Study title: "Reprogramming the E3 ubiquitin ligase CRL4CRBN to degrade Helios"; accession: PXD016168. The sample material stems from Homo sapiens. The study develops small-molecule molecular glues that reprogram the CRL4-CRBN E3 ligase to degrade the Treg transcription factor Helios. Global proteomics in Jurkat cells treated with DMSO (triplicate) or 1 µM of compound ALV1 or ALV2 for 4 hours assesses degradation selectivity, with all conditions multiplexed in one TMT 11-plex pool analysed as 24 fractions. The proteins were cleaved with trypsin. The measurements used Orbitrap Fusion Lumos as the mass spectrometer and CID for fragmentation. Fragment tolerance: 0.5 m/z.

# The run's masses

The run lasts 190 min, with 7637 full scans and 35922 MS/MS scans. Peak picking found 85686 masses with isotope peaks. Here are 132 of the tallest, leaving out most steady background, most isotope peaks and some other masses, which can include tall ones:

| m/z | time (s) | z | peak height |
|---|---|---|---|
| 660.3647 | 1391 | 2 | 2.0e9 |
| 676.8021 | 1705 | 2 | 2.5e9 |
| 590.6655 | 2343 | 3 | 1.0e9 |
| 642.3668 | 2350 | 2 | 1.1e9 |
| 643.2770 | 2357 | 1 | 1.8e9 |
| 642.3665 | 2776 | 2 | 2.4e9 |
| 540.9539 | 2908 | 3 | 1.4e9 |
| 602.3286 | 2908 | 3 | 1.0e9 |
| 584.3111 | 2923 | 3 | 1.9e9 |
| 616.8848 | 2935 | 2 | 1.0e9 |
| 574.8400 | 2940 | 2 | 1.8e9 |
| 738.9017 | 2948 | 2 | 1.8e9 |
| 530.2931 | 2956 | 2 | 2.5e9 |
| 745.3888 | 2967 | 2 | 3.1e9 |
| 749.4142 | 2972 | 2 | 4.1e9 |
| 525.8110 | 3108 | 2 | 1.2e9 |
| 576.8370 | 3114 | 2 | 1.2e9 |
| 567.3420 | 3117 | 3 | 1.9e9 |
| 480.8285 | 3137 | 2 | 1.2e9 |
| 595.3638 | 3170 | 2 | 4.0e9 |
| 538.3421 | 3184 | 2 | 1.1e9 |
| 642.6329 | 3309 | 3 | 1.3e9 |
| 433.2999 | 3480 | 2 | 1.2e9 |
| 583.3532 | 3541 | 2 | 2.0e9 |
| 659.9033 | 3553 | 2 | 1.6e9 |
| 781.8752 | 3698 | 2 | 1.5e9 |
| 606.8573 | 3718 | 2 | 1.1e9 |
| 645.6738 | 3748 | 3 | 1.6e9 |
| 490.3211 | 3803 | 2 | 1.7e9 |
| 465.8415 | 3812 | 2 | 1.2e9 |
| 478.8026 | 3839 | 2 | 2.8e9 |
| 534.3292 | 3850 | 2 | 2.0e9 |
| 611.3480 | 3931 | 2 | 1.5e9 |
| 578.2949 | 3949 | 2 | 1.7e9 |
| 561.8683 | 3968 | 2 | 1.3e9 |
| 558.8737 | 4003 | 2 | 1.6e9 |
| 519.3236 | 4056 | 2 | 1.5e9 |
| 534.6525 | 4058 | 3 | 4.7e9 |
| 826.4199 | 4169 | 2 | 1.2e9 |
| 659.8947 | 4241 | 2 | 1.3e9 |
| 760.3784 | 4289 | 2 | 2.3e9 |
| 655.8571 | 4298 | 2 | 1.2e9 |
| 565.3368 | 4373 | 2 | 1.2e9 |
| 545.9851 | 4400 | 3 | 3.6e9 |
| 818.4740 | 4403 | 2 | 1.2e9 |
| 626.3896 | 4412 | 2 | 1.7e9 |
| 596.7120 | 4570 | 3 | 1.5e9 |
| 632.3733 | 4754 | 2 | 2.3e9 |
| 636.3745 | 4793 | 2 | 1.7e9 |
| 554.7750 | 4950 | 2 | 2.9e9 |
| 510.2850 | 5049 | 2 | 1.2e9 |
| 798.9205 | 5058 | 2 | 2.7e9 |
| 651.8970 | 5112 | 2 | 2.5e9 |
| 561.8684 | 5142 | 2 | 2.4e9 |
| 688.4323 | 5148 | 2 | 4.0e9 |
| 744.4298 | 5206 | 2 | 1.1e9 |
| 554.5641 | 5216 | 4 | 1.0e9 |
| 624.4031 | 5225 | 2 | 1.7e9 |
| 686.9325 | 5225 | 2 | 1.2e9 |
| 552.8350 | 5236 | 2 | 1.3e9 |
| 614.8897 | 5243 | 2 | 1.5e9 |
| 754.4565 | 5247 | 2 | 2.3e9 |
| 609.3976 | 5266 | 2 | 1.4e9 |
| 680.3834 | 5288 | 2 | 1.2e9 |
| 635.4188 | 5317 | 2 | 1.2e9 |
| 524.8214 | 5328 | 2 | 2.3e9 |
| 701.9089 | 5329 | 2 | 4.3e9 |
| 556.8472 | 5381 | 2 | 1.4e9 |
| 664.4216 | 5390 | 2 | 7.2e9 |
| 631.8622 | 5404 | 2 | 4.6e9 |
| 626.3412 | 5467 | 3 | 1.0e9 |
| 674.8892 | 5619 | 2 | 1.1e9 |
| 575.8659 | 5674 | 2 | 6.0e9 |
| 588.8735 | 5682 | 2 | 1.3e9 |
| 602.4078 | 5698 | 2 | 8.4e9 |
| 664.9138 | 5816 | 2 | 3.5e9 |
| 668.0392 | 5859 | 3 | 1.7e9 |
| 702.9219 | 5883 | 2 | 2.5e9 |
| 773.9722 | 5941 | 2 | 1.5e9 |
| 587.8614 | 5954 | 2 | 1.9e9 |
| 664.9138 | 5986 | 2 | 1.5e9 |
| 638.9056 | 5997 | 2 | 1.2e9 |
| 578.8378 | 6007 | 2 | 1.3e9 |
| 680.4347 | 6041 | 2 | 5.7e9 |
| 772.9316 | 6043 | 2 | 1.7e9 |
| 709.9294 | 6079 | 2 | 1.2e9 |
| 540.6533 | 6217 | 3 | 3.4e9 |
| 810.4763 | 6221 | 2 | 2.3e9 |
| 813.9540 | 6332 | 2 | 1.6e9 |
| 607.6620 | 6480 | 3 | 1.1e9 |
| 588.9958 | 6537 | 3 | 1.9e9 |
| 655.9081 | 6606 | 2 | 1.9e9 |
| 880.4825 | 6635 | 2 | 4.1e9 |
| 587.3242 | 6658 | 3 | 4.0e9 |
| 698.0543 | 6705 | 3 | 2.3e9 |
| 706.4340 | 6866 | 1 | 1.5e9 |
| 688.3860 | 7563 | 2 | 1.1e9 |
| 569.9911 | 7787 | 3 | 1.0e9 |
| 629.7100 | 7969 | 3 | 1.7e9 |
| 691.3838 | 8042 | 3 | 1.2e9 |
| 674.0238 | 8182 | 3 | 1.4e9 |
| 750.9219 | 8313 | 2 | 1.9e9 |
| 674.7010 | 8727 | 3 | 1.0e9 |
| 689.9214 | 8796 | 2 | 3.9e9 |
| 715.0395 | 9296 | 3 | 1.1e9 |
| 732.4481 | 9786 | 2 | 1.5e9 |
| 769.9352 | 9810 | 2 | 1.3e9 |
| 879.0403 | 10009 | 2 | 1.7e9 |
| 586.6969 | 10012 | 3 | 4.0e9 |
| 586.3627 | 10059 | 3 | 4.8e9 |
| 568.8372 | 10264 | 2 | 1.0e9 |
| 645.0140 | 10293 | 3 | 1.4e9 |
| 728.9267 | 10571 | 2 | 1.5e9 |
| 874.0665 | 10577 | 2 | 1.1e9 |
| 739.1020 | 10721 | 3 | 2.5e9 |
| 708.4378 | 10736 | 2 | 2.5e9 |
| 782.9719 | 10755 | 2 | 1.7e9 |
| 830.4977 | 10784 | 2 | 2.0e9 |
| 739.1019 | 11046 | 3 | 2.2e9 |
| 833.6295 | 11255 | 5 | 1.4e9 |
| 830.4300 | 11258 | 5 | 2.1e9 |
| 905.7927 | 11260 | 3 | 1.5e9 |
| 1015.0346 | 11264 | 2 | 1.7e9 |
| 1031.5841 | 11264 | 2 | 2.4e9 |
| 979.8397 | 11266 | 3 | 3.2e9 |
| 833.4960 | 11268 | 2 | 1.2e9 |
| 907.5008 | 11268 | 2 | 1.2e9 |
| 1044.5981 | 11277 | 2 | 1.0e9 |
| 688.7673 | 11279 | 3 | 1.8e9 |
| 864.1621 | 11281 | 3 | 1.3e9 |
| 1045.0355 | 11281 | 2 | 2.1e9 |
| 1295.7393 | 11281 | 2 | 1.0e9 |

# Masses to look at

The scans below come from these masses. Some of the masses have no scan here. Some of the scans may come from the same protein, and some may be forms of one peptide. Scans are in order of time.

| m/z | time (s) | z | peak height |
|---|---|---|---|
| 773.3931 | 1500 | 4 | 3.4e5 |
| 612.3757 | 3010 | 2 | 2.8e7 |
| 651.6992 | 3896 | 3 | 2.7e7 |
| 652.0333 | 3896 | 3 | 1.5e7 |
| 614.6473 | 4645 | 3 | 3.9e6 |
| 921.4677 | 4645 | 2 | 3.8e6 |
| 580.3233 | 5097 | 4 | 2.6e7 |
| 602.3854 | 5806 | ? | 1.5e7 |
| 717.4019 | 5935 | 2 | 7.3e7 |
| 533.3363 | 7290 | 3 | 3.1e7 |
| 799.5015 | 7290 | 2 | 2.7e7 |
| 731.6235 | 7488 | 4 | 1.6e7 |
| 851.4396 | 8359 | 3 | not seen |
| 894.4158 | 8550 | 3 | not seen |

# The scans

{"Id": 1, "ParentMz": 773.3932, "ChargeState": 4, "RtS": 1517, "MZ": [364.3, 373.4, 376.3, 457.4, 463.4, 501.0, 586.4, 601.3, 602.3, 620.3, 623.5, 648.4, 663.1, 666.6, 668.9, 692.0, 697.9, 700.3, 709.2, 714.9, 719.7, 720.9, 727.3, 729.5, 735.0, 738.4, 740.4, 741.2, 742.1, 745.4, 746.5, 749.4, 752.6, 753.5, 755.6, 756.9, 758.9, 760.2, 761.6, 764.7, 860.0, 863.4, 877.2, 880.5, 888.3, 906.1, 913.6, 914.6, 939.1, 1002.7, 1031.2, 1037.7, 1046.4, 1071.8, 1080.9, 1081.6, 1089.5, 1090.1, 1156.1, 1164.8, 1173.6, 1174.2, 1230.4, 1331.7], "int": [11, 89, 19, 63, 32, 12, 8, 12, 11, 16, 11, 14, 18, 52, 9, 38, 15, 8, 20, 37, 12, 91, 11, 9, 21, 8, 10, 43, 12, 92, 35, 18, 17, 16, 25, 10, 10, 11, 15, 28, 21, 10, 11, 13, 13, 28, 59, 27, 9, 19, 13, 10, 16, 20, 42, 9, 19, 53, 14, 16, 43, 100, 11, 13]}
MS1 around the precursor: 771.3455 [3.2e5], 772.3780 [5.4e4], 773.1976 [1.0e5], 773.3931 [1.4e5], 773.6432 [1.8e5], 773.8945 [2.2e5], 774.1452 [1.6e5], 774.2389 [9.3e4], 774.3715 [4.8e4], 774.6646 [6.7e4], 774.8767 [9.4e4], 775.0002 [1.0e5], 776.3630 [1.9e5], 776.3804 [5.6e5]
Peak assignments: y5(2+) at 373.4, y1 at 376.3, y7(2+) at 457.4, y2 at 463.4, y8(2+) at 501.0, y4 at 648.4, b9(2+) at 666.6, b10(2+) at 714.9, y5 at 745.4, y5 isotope at 746.5, y16(2+) at 880.5, b14(2+) at 888.3, y7 at 913.6, y7 isotope at 914.6, b16(2+) at 1002.7, b17(2+) at 1046.4, b18(2+) at 1089.5, b20-H2O(2+) at 1164.8, b20(2+) at 1173.6, b9 at 1331.7
First choice: TEIK(+229.16)EEEDQPSTSATQSSPAPGQSK(+229.16) - 90%
From: Histone acetyltransferase p300 (EP300, Q09472)

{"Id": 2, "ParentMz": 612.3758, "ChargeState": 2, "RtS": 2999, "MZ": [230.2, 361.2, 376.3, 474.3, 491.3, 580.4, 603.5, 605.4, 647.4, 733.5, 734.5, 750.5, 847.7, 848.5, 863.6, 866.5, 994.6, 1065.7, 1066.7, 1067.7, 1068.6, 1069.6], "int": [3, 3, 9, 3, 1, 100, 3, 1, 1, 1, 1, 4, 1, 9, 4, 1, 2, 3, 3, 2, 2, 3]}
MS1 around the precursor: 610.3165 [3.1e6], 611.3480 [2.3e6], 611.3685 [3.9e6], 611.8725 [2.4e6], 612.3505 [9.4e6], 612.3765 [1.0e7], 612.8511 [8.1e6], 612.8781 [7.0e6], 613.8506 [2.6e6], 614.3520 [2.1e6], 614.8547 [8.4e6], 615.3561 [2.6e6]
Peak assignments: y1 at 376.3, precursor-H2O(2+) at 603.5, y4 at 647.4, b6 at 848.5
First choice: (+229.16)-M(+15.99)LSGLTK(+229.16) - 70%; else (+229.16)-LM(+15.99)SAISK(+229.16) - 10%; else (+229.16)-M(+15.99)ISGITK(+229.16) - 5%
From: Condensin complex subunit 2 (NCAPH, Q15003) (or a close relative), if the peptide is right

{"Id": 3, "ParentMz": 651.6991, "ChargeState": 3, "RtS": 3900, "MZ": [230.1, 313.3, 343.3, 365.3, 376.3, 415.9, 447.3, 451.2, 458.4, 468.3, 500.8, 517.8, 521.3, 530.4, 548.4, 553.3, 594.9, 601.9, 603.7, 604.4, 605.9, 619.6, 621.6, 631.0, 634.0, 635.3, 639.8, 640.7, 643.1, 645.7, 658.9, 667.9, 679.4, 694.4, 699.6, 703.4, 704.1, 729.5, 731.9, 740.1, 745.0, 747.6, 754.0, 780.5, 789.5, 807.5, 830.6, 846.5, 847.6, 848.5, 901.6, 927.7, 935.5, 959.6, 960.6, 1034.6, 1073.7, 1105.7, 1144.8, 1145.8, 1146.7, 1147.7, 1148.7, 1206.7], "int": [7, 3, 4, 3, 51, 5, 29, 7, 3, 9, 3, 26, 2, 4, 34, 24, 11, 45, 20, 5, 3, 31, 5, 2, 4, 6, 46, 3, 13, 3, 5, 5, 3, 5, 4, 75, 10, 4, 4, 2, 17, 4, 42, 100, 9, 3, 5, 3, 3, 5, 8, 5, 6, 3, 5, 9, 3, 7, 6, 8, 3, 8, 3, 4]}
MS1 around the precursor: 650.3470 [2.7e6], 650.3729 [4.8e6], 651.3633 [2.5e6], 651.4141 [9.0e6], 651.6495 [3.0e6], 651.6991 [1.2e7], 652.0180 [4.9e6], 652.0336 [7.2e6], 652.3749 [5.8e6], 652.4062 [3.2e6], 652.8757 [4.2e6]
Peak assignments: y1 at 376.3, y2 at 447.3, b7(2+) at 468.3, b8(2+) at 517.8, b3 at 521.3, y3-H2O at 530.4, y3 at 548.4, b9(2+) at 553.3, b10-H2O(2+) at 594.9, b10(2+) at 603.7, y4 at 619.6, b11(2+) at 667.9, b5 at 679.4, b12-H2O(2+) at 694.4, b12(2+) at 703.4, y5-H2O at 729.5, b13-H2O(2+) at 745.0, y5 at 747.6, b13(2+) at 754.0, b14-H2O(2+) at 780.5, b6-H2O or b14(2+) at 789.5, b6 at 807.5, y6-H2O at 830.6, y6 at 848.5, y7-H2O at 901.6, b7 at 935.5, b8 at 1034.6, b9 at 1105.7, b10 at 1206.7
First choice: (+229.16)-SGFSAQQVATQATAK(+229.16) - 99%
From: Aryl hydrocarbon receptor nuclear translocator (ARNT, P27540)

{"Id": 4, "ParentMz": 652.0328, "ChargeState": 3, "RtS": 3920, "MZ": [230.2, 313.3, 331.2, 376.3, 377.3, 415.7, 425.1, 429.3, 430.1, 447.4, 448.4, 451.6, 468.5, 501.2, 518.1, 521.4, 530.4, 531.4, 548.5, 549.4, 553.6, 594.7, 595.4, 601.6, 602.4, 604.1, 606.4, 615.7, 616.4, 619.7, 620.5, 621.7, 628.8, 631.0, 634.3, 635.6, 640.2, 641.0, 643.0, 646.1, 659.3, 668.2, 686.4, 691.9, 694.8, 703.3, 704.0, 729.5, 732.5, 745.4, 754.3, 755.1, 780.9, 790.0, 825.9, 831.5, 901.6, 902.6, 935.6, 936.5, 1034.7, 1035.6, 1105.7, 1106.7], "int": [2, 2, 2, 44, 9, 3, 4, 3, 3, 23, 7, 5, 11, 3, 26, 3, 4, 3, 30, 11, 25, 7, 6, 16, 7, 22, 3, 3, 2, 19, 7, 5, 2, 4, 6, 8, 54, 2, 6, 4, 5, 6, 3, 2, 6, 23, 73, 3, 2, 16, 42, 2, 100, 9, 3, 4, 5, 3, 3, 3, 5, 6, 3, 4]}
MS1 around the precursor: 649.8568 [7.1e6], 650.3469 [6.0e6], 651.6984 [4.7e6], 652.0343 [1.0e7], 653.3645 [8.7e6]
Peak assignments: y1 at 376.3, y1 isotope at 377.3, y2-H2O at 429.3, y2 at 447.4, y2 isotope at 448.4, b7(2+) at 468.5, b8(2+) at 518.1, b3 at 521.4, y3-H2O at 530.4, y3 at 548.5, y3 isotope at 549.4, b9(2+) at 553.6, b10(2+) at 604.1, y4 at 619.7, y4 isotope at 620.5, b12(2+) at 703.3, y5-H2O at 729.5, b13-H2O(2+) or b13-NH3(2+) at 745.4, b13(2+) at 754.3, y6-NH3 at 831.5, b7 at 935.6, b8 at 1034.7, b9 at 1105.7
First choice: (+229.16)-SGFSAQQVATQATAK(+229.16) selected as M+1 - 65%; else (+229.16)-SGFSAQ(+0.98)QVATQATAK(+229.16) - 15%; else (+229.16)-SGFSAQQ(+0.98)VATQATAK(+229.16) - 15%
From: Aryl hydrocarbon receptor nuclear translocator (ARNT, P27540)

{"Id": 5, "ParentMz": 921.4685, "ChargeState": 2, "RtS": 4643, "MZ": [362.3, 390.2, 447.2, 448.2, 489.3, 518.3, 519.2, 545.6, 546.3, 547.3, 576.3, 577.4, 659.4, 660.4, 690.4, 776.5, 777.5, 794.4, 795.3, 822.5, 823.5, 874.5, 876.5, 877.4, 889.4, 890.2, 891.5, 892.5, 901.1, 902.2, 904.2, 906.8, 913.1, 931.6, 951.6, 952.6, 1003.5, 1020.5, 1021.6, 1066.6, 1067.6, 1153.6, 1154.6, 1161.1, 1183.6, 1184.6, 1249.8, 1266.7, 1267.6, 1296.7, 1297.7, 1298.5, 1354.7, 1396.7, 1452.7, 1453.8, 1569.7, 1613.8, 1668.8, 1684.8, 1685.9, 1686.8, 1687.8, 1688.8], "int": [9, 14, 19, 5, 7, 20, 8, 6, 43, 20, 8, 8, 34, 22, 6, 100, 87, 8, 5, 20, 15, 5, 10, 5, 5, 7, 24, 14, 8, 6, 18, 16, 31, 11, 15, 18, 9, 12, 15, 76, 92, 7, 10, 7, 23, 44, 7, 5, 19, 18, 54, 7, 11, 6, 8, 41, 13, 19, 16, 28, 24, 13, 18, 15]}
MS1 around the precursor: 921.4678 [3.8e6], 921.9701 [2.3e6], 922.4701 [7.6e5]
Peak assignments: a1 at 362.3, b1 at 390.2, b2 at 447.2, b2 isotope at 448.2, y4 at 489.3, a3 at 518.3, b3 at 546.3, b3 isotope at 547.3, y5 at 576.3, b4 at 659.4, y7 at 776.5, a5 at 794.4, b5 at 822.5, y8-NH3 at 874.5, y8 at 891.5, y8 isotope at 892.5, b6 at 951.6, y9-NH3 at 1003.5, y9 at 1020.5, b7 at 1066.6, b8 at 1153.6, y10 at 1183.6, b9 at 1266.7, y11 at 1296.7, y13 at 1452.7
First choice: (+229.16)-C(+57.02)GVLYEDSLSSQVR - 99%
From: Integral membrane protein 2C (ITM2C, Q9NQX7)

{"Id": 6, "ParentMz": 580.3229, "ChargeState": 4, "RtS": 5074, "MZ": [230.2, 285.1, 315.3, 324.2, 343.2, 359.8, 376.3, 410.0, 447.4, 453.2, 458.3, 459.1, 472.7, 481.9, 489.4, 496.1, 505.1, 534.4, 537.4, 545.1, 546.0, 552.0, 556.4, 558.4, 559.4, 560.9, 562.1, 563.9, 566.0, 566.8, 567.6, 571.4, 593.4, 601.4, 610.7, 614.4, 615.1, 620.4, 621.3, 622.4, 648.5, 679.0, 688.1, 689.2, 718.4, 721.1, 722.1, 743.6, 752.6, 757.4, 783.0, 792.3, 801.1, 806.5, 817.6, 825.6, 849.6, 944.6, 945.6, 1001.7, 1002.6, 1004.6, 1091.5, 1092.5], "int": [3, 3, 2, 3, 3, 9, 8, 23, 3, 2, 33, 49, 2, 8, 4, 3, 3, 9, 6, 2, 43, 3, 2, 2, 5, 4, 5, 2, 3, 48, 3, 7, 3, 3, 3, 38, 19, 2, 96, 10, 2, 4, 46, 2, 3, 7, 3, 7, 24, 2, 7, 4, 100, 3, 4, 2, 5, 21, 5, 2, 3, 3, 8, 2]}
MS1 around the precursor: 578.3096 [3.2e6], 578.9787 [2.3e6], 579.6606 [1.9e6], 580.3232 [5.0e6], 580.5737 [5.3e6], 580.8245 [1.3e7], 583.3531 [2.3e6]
Peak assignments: a1 at 315.3, b1 at 343.2, b4(2+) at 359.8, y1 at 376.3, y8(3+) at 410.0, b2 at 458.3, y9(3+) at 459.1, y2 at 489.4, y11(3+) at 534.4, y7(2+) at 546.0, y12(3+) at 566.8, a3 at 593.4, y8(2+) at 614.4, b8(2+) at 615.1, b3 at 621.3, b3 isotope at 622.4, y9(2+) at 688.1, b4 at 718.4, y10(2+) at 752.6, y11(2+) at 801.1, y5 at 806.5, y12(2+) at 849.6, b6 or y6-H2O at 944.6, b7 at 1091.5, b7 isotope at 1092.5
First choice: (+229.16)-IDYPPEFHQRPGYLK(+229.16) - 99%
From: YTH domain-containing protein 1 (YTHDC1, Q96MU7)

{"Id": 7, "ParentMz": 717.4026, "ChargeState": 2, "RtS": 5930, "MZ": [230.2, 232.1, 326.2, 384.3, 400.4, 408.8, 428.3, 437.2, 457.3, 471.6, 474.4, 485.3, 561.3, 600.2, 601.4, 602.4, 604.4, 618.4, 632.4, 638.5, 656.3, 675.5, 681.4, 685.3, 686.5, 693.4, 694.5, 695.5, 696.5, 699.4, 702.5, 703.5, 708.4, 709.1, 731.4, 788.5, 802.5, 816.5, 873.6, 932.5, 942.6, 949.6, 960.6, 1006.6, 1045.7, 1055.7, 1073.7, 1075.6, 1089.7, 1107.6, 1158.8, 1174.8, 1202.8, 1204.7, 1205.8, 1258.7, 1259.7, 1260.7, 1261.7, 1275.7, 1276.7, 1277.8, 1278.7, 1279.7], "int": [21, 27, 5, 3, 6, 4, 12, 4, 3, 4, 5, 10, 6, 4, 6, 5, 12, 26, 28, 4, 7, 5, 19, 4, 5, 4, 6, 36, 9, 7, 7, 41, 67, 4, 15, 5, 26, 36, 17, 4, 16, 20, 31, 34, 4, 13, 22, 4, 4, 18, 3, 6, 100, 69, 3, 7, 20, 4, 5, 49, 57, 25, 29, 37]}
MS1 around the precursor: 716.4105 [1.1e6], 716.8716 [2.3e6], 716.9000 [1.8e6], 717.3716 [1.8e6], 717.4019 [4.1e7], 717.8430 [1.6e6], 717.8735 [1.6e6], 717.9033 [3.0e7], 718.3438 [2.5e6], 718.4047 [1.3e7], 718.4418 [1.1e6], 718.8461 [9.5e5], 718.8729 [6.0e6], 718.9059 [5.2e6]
Peak assignments: y2 at 232.1, a2 at 400.4, b2 at 428.3, y4 at 474.4, b3 at 485.3, y5 at 561.3, y6-NH3 at 601.4, a4 at 604.4, y6 at 618.4, b4 at 632.4, a5 at 675.5, b5-NH3 at 686.5, b5 at 703.5, precursor-H2O(2+) at 708.4, y7 at 731.4, a6 at 788.5, y8 at 802.5, b6 at 816.5, b7 at 873.6, b8-H2O at 942.6, y9 at 949.6, b8 at 960.6, y10 at 1006.6, a9 at 1045.7, b9-H2O at 1055.7, b9 at 1073.7, y11-H2O at 1089.7, y11 at 1107.6, a10 at 1174.8, b10 at 1202.8, b11 at 1259.7, b11 isotope at 1260.7
First choice: (+229.16)-PTGFALGSIEGR - 99%
From: mRNA export factor RAE1 (RAE1, P78406)

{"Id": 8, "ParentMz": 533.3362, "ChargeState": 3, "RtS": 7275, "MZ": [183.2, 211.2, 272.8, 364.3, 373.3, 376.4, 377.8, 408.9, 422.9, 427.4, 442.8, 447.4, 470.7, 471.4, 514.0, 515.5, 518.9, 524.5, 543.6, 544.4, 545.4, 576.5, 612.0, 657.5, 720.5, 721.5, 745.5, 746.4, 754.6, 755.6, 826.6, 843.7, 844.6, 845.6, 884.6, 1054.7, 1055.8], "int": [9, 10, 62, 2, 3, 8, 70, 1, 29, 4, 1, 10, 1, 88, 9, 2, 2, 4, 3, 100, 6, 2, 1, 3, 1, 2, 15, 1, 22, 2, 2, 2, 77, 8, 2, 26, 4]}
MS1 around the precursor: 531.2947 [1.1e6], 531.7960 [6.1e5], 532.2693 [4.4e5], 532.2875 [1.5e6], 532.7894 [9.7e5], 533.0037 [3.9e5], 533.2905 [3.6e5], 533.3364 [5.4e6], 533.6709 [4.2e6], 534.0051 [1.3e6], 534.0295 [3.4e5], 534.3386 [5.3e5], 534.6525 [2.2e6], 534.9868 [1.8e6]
Peak assignments: y3(2+) at 272.8, b5-H2O(2+) at 364.3, b5(2+) at 373.3, y1 at 376.4, y5(2+) at 377.8, b6(2+) at 422.9, y6(2+) at 427.4, y2 at 447.4, b7(2+) at 471.4, b8-H2O(2+) at 518.9, y3 at 544.4, y3 isotope at 545.4, y4 at 657.5, b5 at 745.5, b5 isotope at 746.4, y5 at 754.6, y5 isotope at 755.6, b6 at 844.6, b6 isotope at 845.6, b8 at 1054.7, b8 isotope at 1055.8
First choice: (+229.16)-ALTTEVPIPAK(+229.16) - 99%
From: Isoform 4 of Host cell factor 1 (HCFC1, P51610-4)

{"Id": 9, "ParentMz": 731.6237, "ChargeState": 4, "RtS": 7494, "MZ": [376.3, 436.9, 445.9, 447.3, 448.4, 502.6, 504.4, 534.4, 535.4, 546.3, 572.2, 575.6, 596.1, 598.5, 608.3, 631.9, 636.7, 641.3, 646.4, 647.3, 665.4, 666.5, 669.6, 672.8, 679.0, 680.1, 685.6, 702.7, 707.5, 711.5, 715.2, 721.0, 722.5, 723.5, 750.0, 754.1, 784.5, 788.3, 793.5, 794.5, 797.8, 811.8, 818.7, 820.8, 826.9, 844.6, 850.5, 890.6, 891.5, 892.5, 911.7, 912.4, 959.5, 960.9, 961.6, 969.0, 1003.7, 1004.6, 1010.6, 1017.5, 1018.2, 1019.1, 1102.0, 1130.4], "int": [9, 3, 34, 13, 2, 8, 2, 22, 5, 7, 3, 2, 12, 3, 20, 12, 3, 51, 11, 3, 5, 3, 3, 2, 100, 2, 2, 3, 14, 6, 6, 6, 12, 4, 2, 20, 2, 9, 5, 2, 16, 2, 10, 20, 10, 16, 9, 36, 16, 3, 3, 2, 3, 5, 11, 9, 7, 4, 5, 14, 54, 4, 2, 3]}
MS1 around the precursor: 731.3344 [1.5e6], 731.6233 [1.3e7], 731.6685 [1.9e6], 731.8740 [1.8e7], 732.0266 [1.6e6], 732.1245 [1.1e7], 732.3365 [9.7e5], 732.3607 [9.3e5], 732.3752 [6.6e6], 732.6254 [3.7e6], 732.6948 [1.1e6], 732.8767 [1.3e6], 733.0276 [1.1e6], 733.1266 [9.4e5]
Peak assignments: y1 at 376.3, y7(2+) at 445.9, y2 at 447.3, y2 isotope at 448.4, y8(2+) at 502.6, b7(2+) at 504.4, y3 at 534.4, y3 isotope at 535.4, b14(3+) or b15-H3PO4(3+) at 608.3, b15(3+) at 641.3, b4 at 646.4, b4 isotope at 647.3, y4 at 665.4, b16(3+) at 679.0, precursor-H3PO4(4+) at 707.5, y5 at 722.5, y5 isotope at 723.5, b12(2+) at 750.0, b19(3+) or y19-H2O(3+) at 754.1, y6 at 793.5, y6 isotope at 794.5, y13(2+) or b13(2+) at 818.7, b22(3+) at 850.5, y7 at 890.6, y7 isotope at 891.5, y8 at 1003.7, y8 isotope at 1004.6, b16(2+) or b17-H3PO4(2+) at 1017.5
First choice: (+229.16)-LSSESHHGGS(+79.97)PIHWVLPAGMSAK(+229.16) - 85%; else (+229.16)-LSSES(+79.97)HHGGSPIHWVLPAGMSAK(+229.16) - 5%
From: YTH domain-containing protein 1 (YTHDC1, Q96MU7)

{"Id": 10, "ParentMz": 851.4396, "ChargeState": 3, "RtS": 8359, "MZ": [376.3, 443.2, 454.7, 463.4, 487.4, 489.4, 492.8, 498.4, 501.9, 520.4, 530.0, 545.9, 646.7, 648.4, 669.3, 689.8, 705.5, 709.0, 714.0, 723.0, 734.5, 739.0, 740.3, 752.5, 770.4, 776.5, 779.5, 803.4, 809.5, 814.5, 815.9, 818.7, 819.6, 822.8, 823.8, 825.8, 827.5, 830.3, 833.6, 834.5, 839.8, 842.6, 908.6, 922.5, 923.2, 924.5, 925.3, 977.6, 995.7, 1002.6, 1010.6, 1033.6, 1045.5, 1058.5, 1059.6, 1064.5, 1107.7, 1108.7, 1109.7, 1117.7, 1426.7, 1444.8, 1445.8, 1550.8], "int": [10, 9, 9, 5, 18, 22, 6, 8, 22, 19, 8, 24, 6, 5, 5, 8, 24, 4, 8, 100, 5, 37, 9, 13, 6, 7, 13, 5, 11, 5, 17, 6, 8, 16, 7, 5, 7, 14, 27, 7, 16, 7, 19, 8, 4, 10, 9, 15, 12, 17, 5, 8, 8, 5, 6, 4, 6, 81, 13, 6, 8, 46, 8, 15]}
Peak assignments: y1 at 376.3, y2 at 463.4, b2 at 487.4, y8(2+) at 501.9, y3 at 520.4, y4 at 648.4, y5 at 705.5, y12-H2O(2+) at 714.0, y12(2+) at 723.0, b5-H2O at 734.5, b5 at 752.5, y13-H2O(2+) at 770.4, y6 at 776.5, y13(2+) at 779.5, b6 at 809.5, y14(2+) at 822.8, b7 at 908.6, b16(2+) at 924.5, b8-H2O at 977.6, b8 at 995.7, y8 at 1002.6, y19(2+) at 1033.6, b19(2+) at 1045.5, b9 at 1108.7, b9 isotope at 1109.7, y12-H2O at 1426.7, y12 at 1444.8, y12 isotope at 1445.8, b13 at 1550.8
First choice: (+229.16)-AWPPAGVSLPDDDPEAGQGSK(+229.16) - 99%
From: Aryl hydrocarbon receptor nuclear translocator (ARNT, P27540)

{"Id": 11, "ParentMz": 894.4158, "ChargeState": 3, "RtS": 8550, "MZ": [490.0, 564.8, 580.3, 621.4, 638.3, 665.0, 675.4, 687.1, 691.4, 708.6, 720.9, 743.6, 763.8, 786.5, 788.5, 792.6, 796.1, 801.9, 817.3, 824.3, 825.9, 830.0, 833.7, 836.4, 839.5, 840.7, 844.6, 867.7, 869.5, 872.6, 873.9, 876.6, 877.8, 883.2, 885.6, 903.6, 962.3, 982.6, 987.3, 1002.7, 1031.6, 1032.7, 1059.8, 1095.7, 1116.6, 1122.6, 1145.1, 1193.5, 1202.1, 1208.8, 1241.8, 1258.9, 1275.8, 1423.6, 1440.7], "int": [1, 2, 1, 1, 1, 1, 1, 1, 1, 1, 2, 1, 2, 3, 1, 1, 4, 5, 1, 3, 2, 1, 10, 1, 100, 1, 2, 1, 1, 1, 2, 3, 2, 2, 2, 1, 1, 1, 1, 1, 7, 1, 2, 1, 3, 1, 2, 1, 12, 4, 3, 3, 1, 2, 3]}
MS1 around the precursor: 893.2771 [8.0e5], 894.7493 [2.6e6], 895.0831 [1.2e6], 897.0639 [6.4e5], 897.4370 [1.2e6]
Peak assignments: y14(2+) at 825.9, b20(3+) at 839.5, b7 at 1031.6, b7 isotope at 1032.7, b17(2+) at 1116.6, b19(2+) at 1202.1, b9 at 1241.8, b20(2+) at 1258.9, y12 at 1440.7
First choice: (+229.16)-TSEQLDQPISAC(+57.02)C(+57.02)FNHNGNIF - 99%
From: mRNA export factor RAE1 (RAE1, P78406)

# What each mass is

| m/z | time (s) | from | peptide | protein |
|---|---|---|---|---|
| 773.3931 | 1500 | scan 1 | TEIK(+229.16)EEEDQPSTSATQSSPAPGQSK(+229.16) | EP300 |
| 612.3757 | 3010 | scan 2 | (+229.16)-M(+15.99)LSGLTK(+229.16) (uncertain) | NCAPH (or a close relative), if the peptide is right |
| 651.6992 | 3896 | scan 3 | (+229.16)-SGFSAQQVATQATAK(+229.16) | ARNT |
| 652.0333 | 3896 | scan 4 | (+229.16)-SGFSAQQVATQATAK(+229.16) selected as M+1 (uncertain) | ARNT |
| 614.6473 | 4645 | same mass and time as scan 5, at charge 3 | (+229.16)-C(+57.02)GVLYEDSLSSQVR | ITM2C |
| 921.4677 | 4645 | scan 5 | (+229.16)-C(+57.02)GVLYEDSLSSQVR | ITM2C |
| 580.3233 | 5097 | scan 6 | (+229.16)-IDYPPEFHQRPGYLK(+229.16) | YTHDC1 |
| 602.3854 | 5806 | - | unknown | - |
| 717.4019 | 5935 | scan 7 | (+229.16)-PTGFALGSIEGR | RAE1 |
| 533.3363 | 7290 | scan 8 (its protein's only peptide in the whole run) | (+229.16)-ALTTEVPIPAK(+229.16) | HCFC1 (rests on one peptide) |
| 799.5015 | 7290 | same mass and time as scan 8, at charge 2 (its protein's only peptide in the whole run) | (+229.16)-ALTTEVPIPAK(+229.16) | HCFC1 (rests on one peptide) |
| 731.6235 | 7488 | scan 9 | (+229.16)-LSSESHHGGS(+79.97)PIHWVLPAGMSAK(+229.16) (site uncertain) | YTHDC1 |
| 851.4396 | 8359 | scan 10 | (+229.16)-AWPPAGVSLPDDDPEAGQGSK(+229.16) | ARNT |
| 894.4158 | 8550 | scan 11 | (+229.16)-TSEQLDQPISAC(+57.02)C(+57.02)FNHNGNIF | RAE1 |

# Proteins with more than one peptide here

- Scans 3, 4 and 10: 2 peptides of Aryl hydrocarbon receptor nuclear translocator (ARNT, P27540). These scans cover residues 314-334 and 645-659 of its 789 residues.
- Scans 6 and 9: 2 peptides of YTH domain-containing protein 1 (YTHDC1, Q96MU7). These scans cover residues 415-437 and 551-565 of its 727 residues.
- Scans 7 and 11: 2 peptides of mRNA export factor RAE1 (RAE1, P78406). These scans cover residues 228-239 and 310-330 of its 368 residues.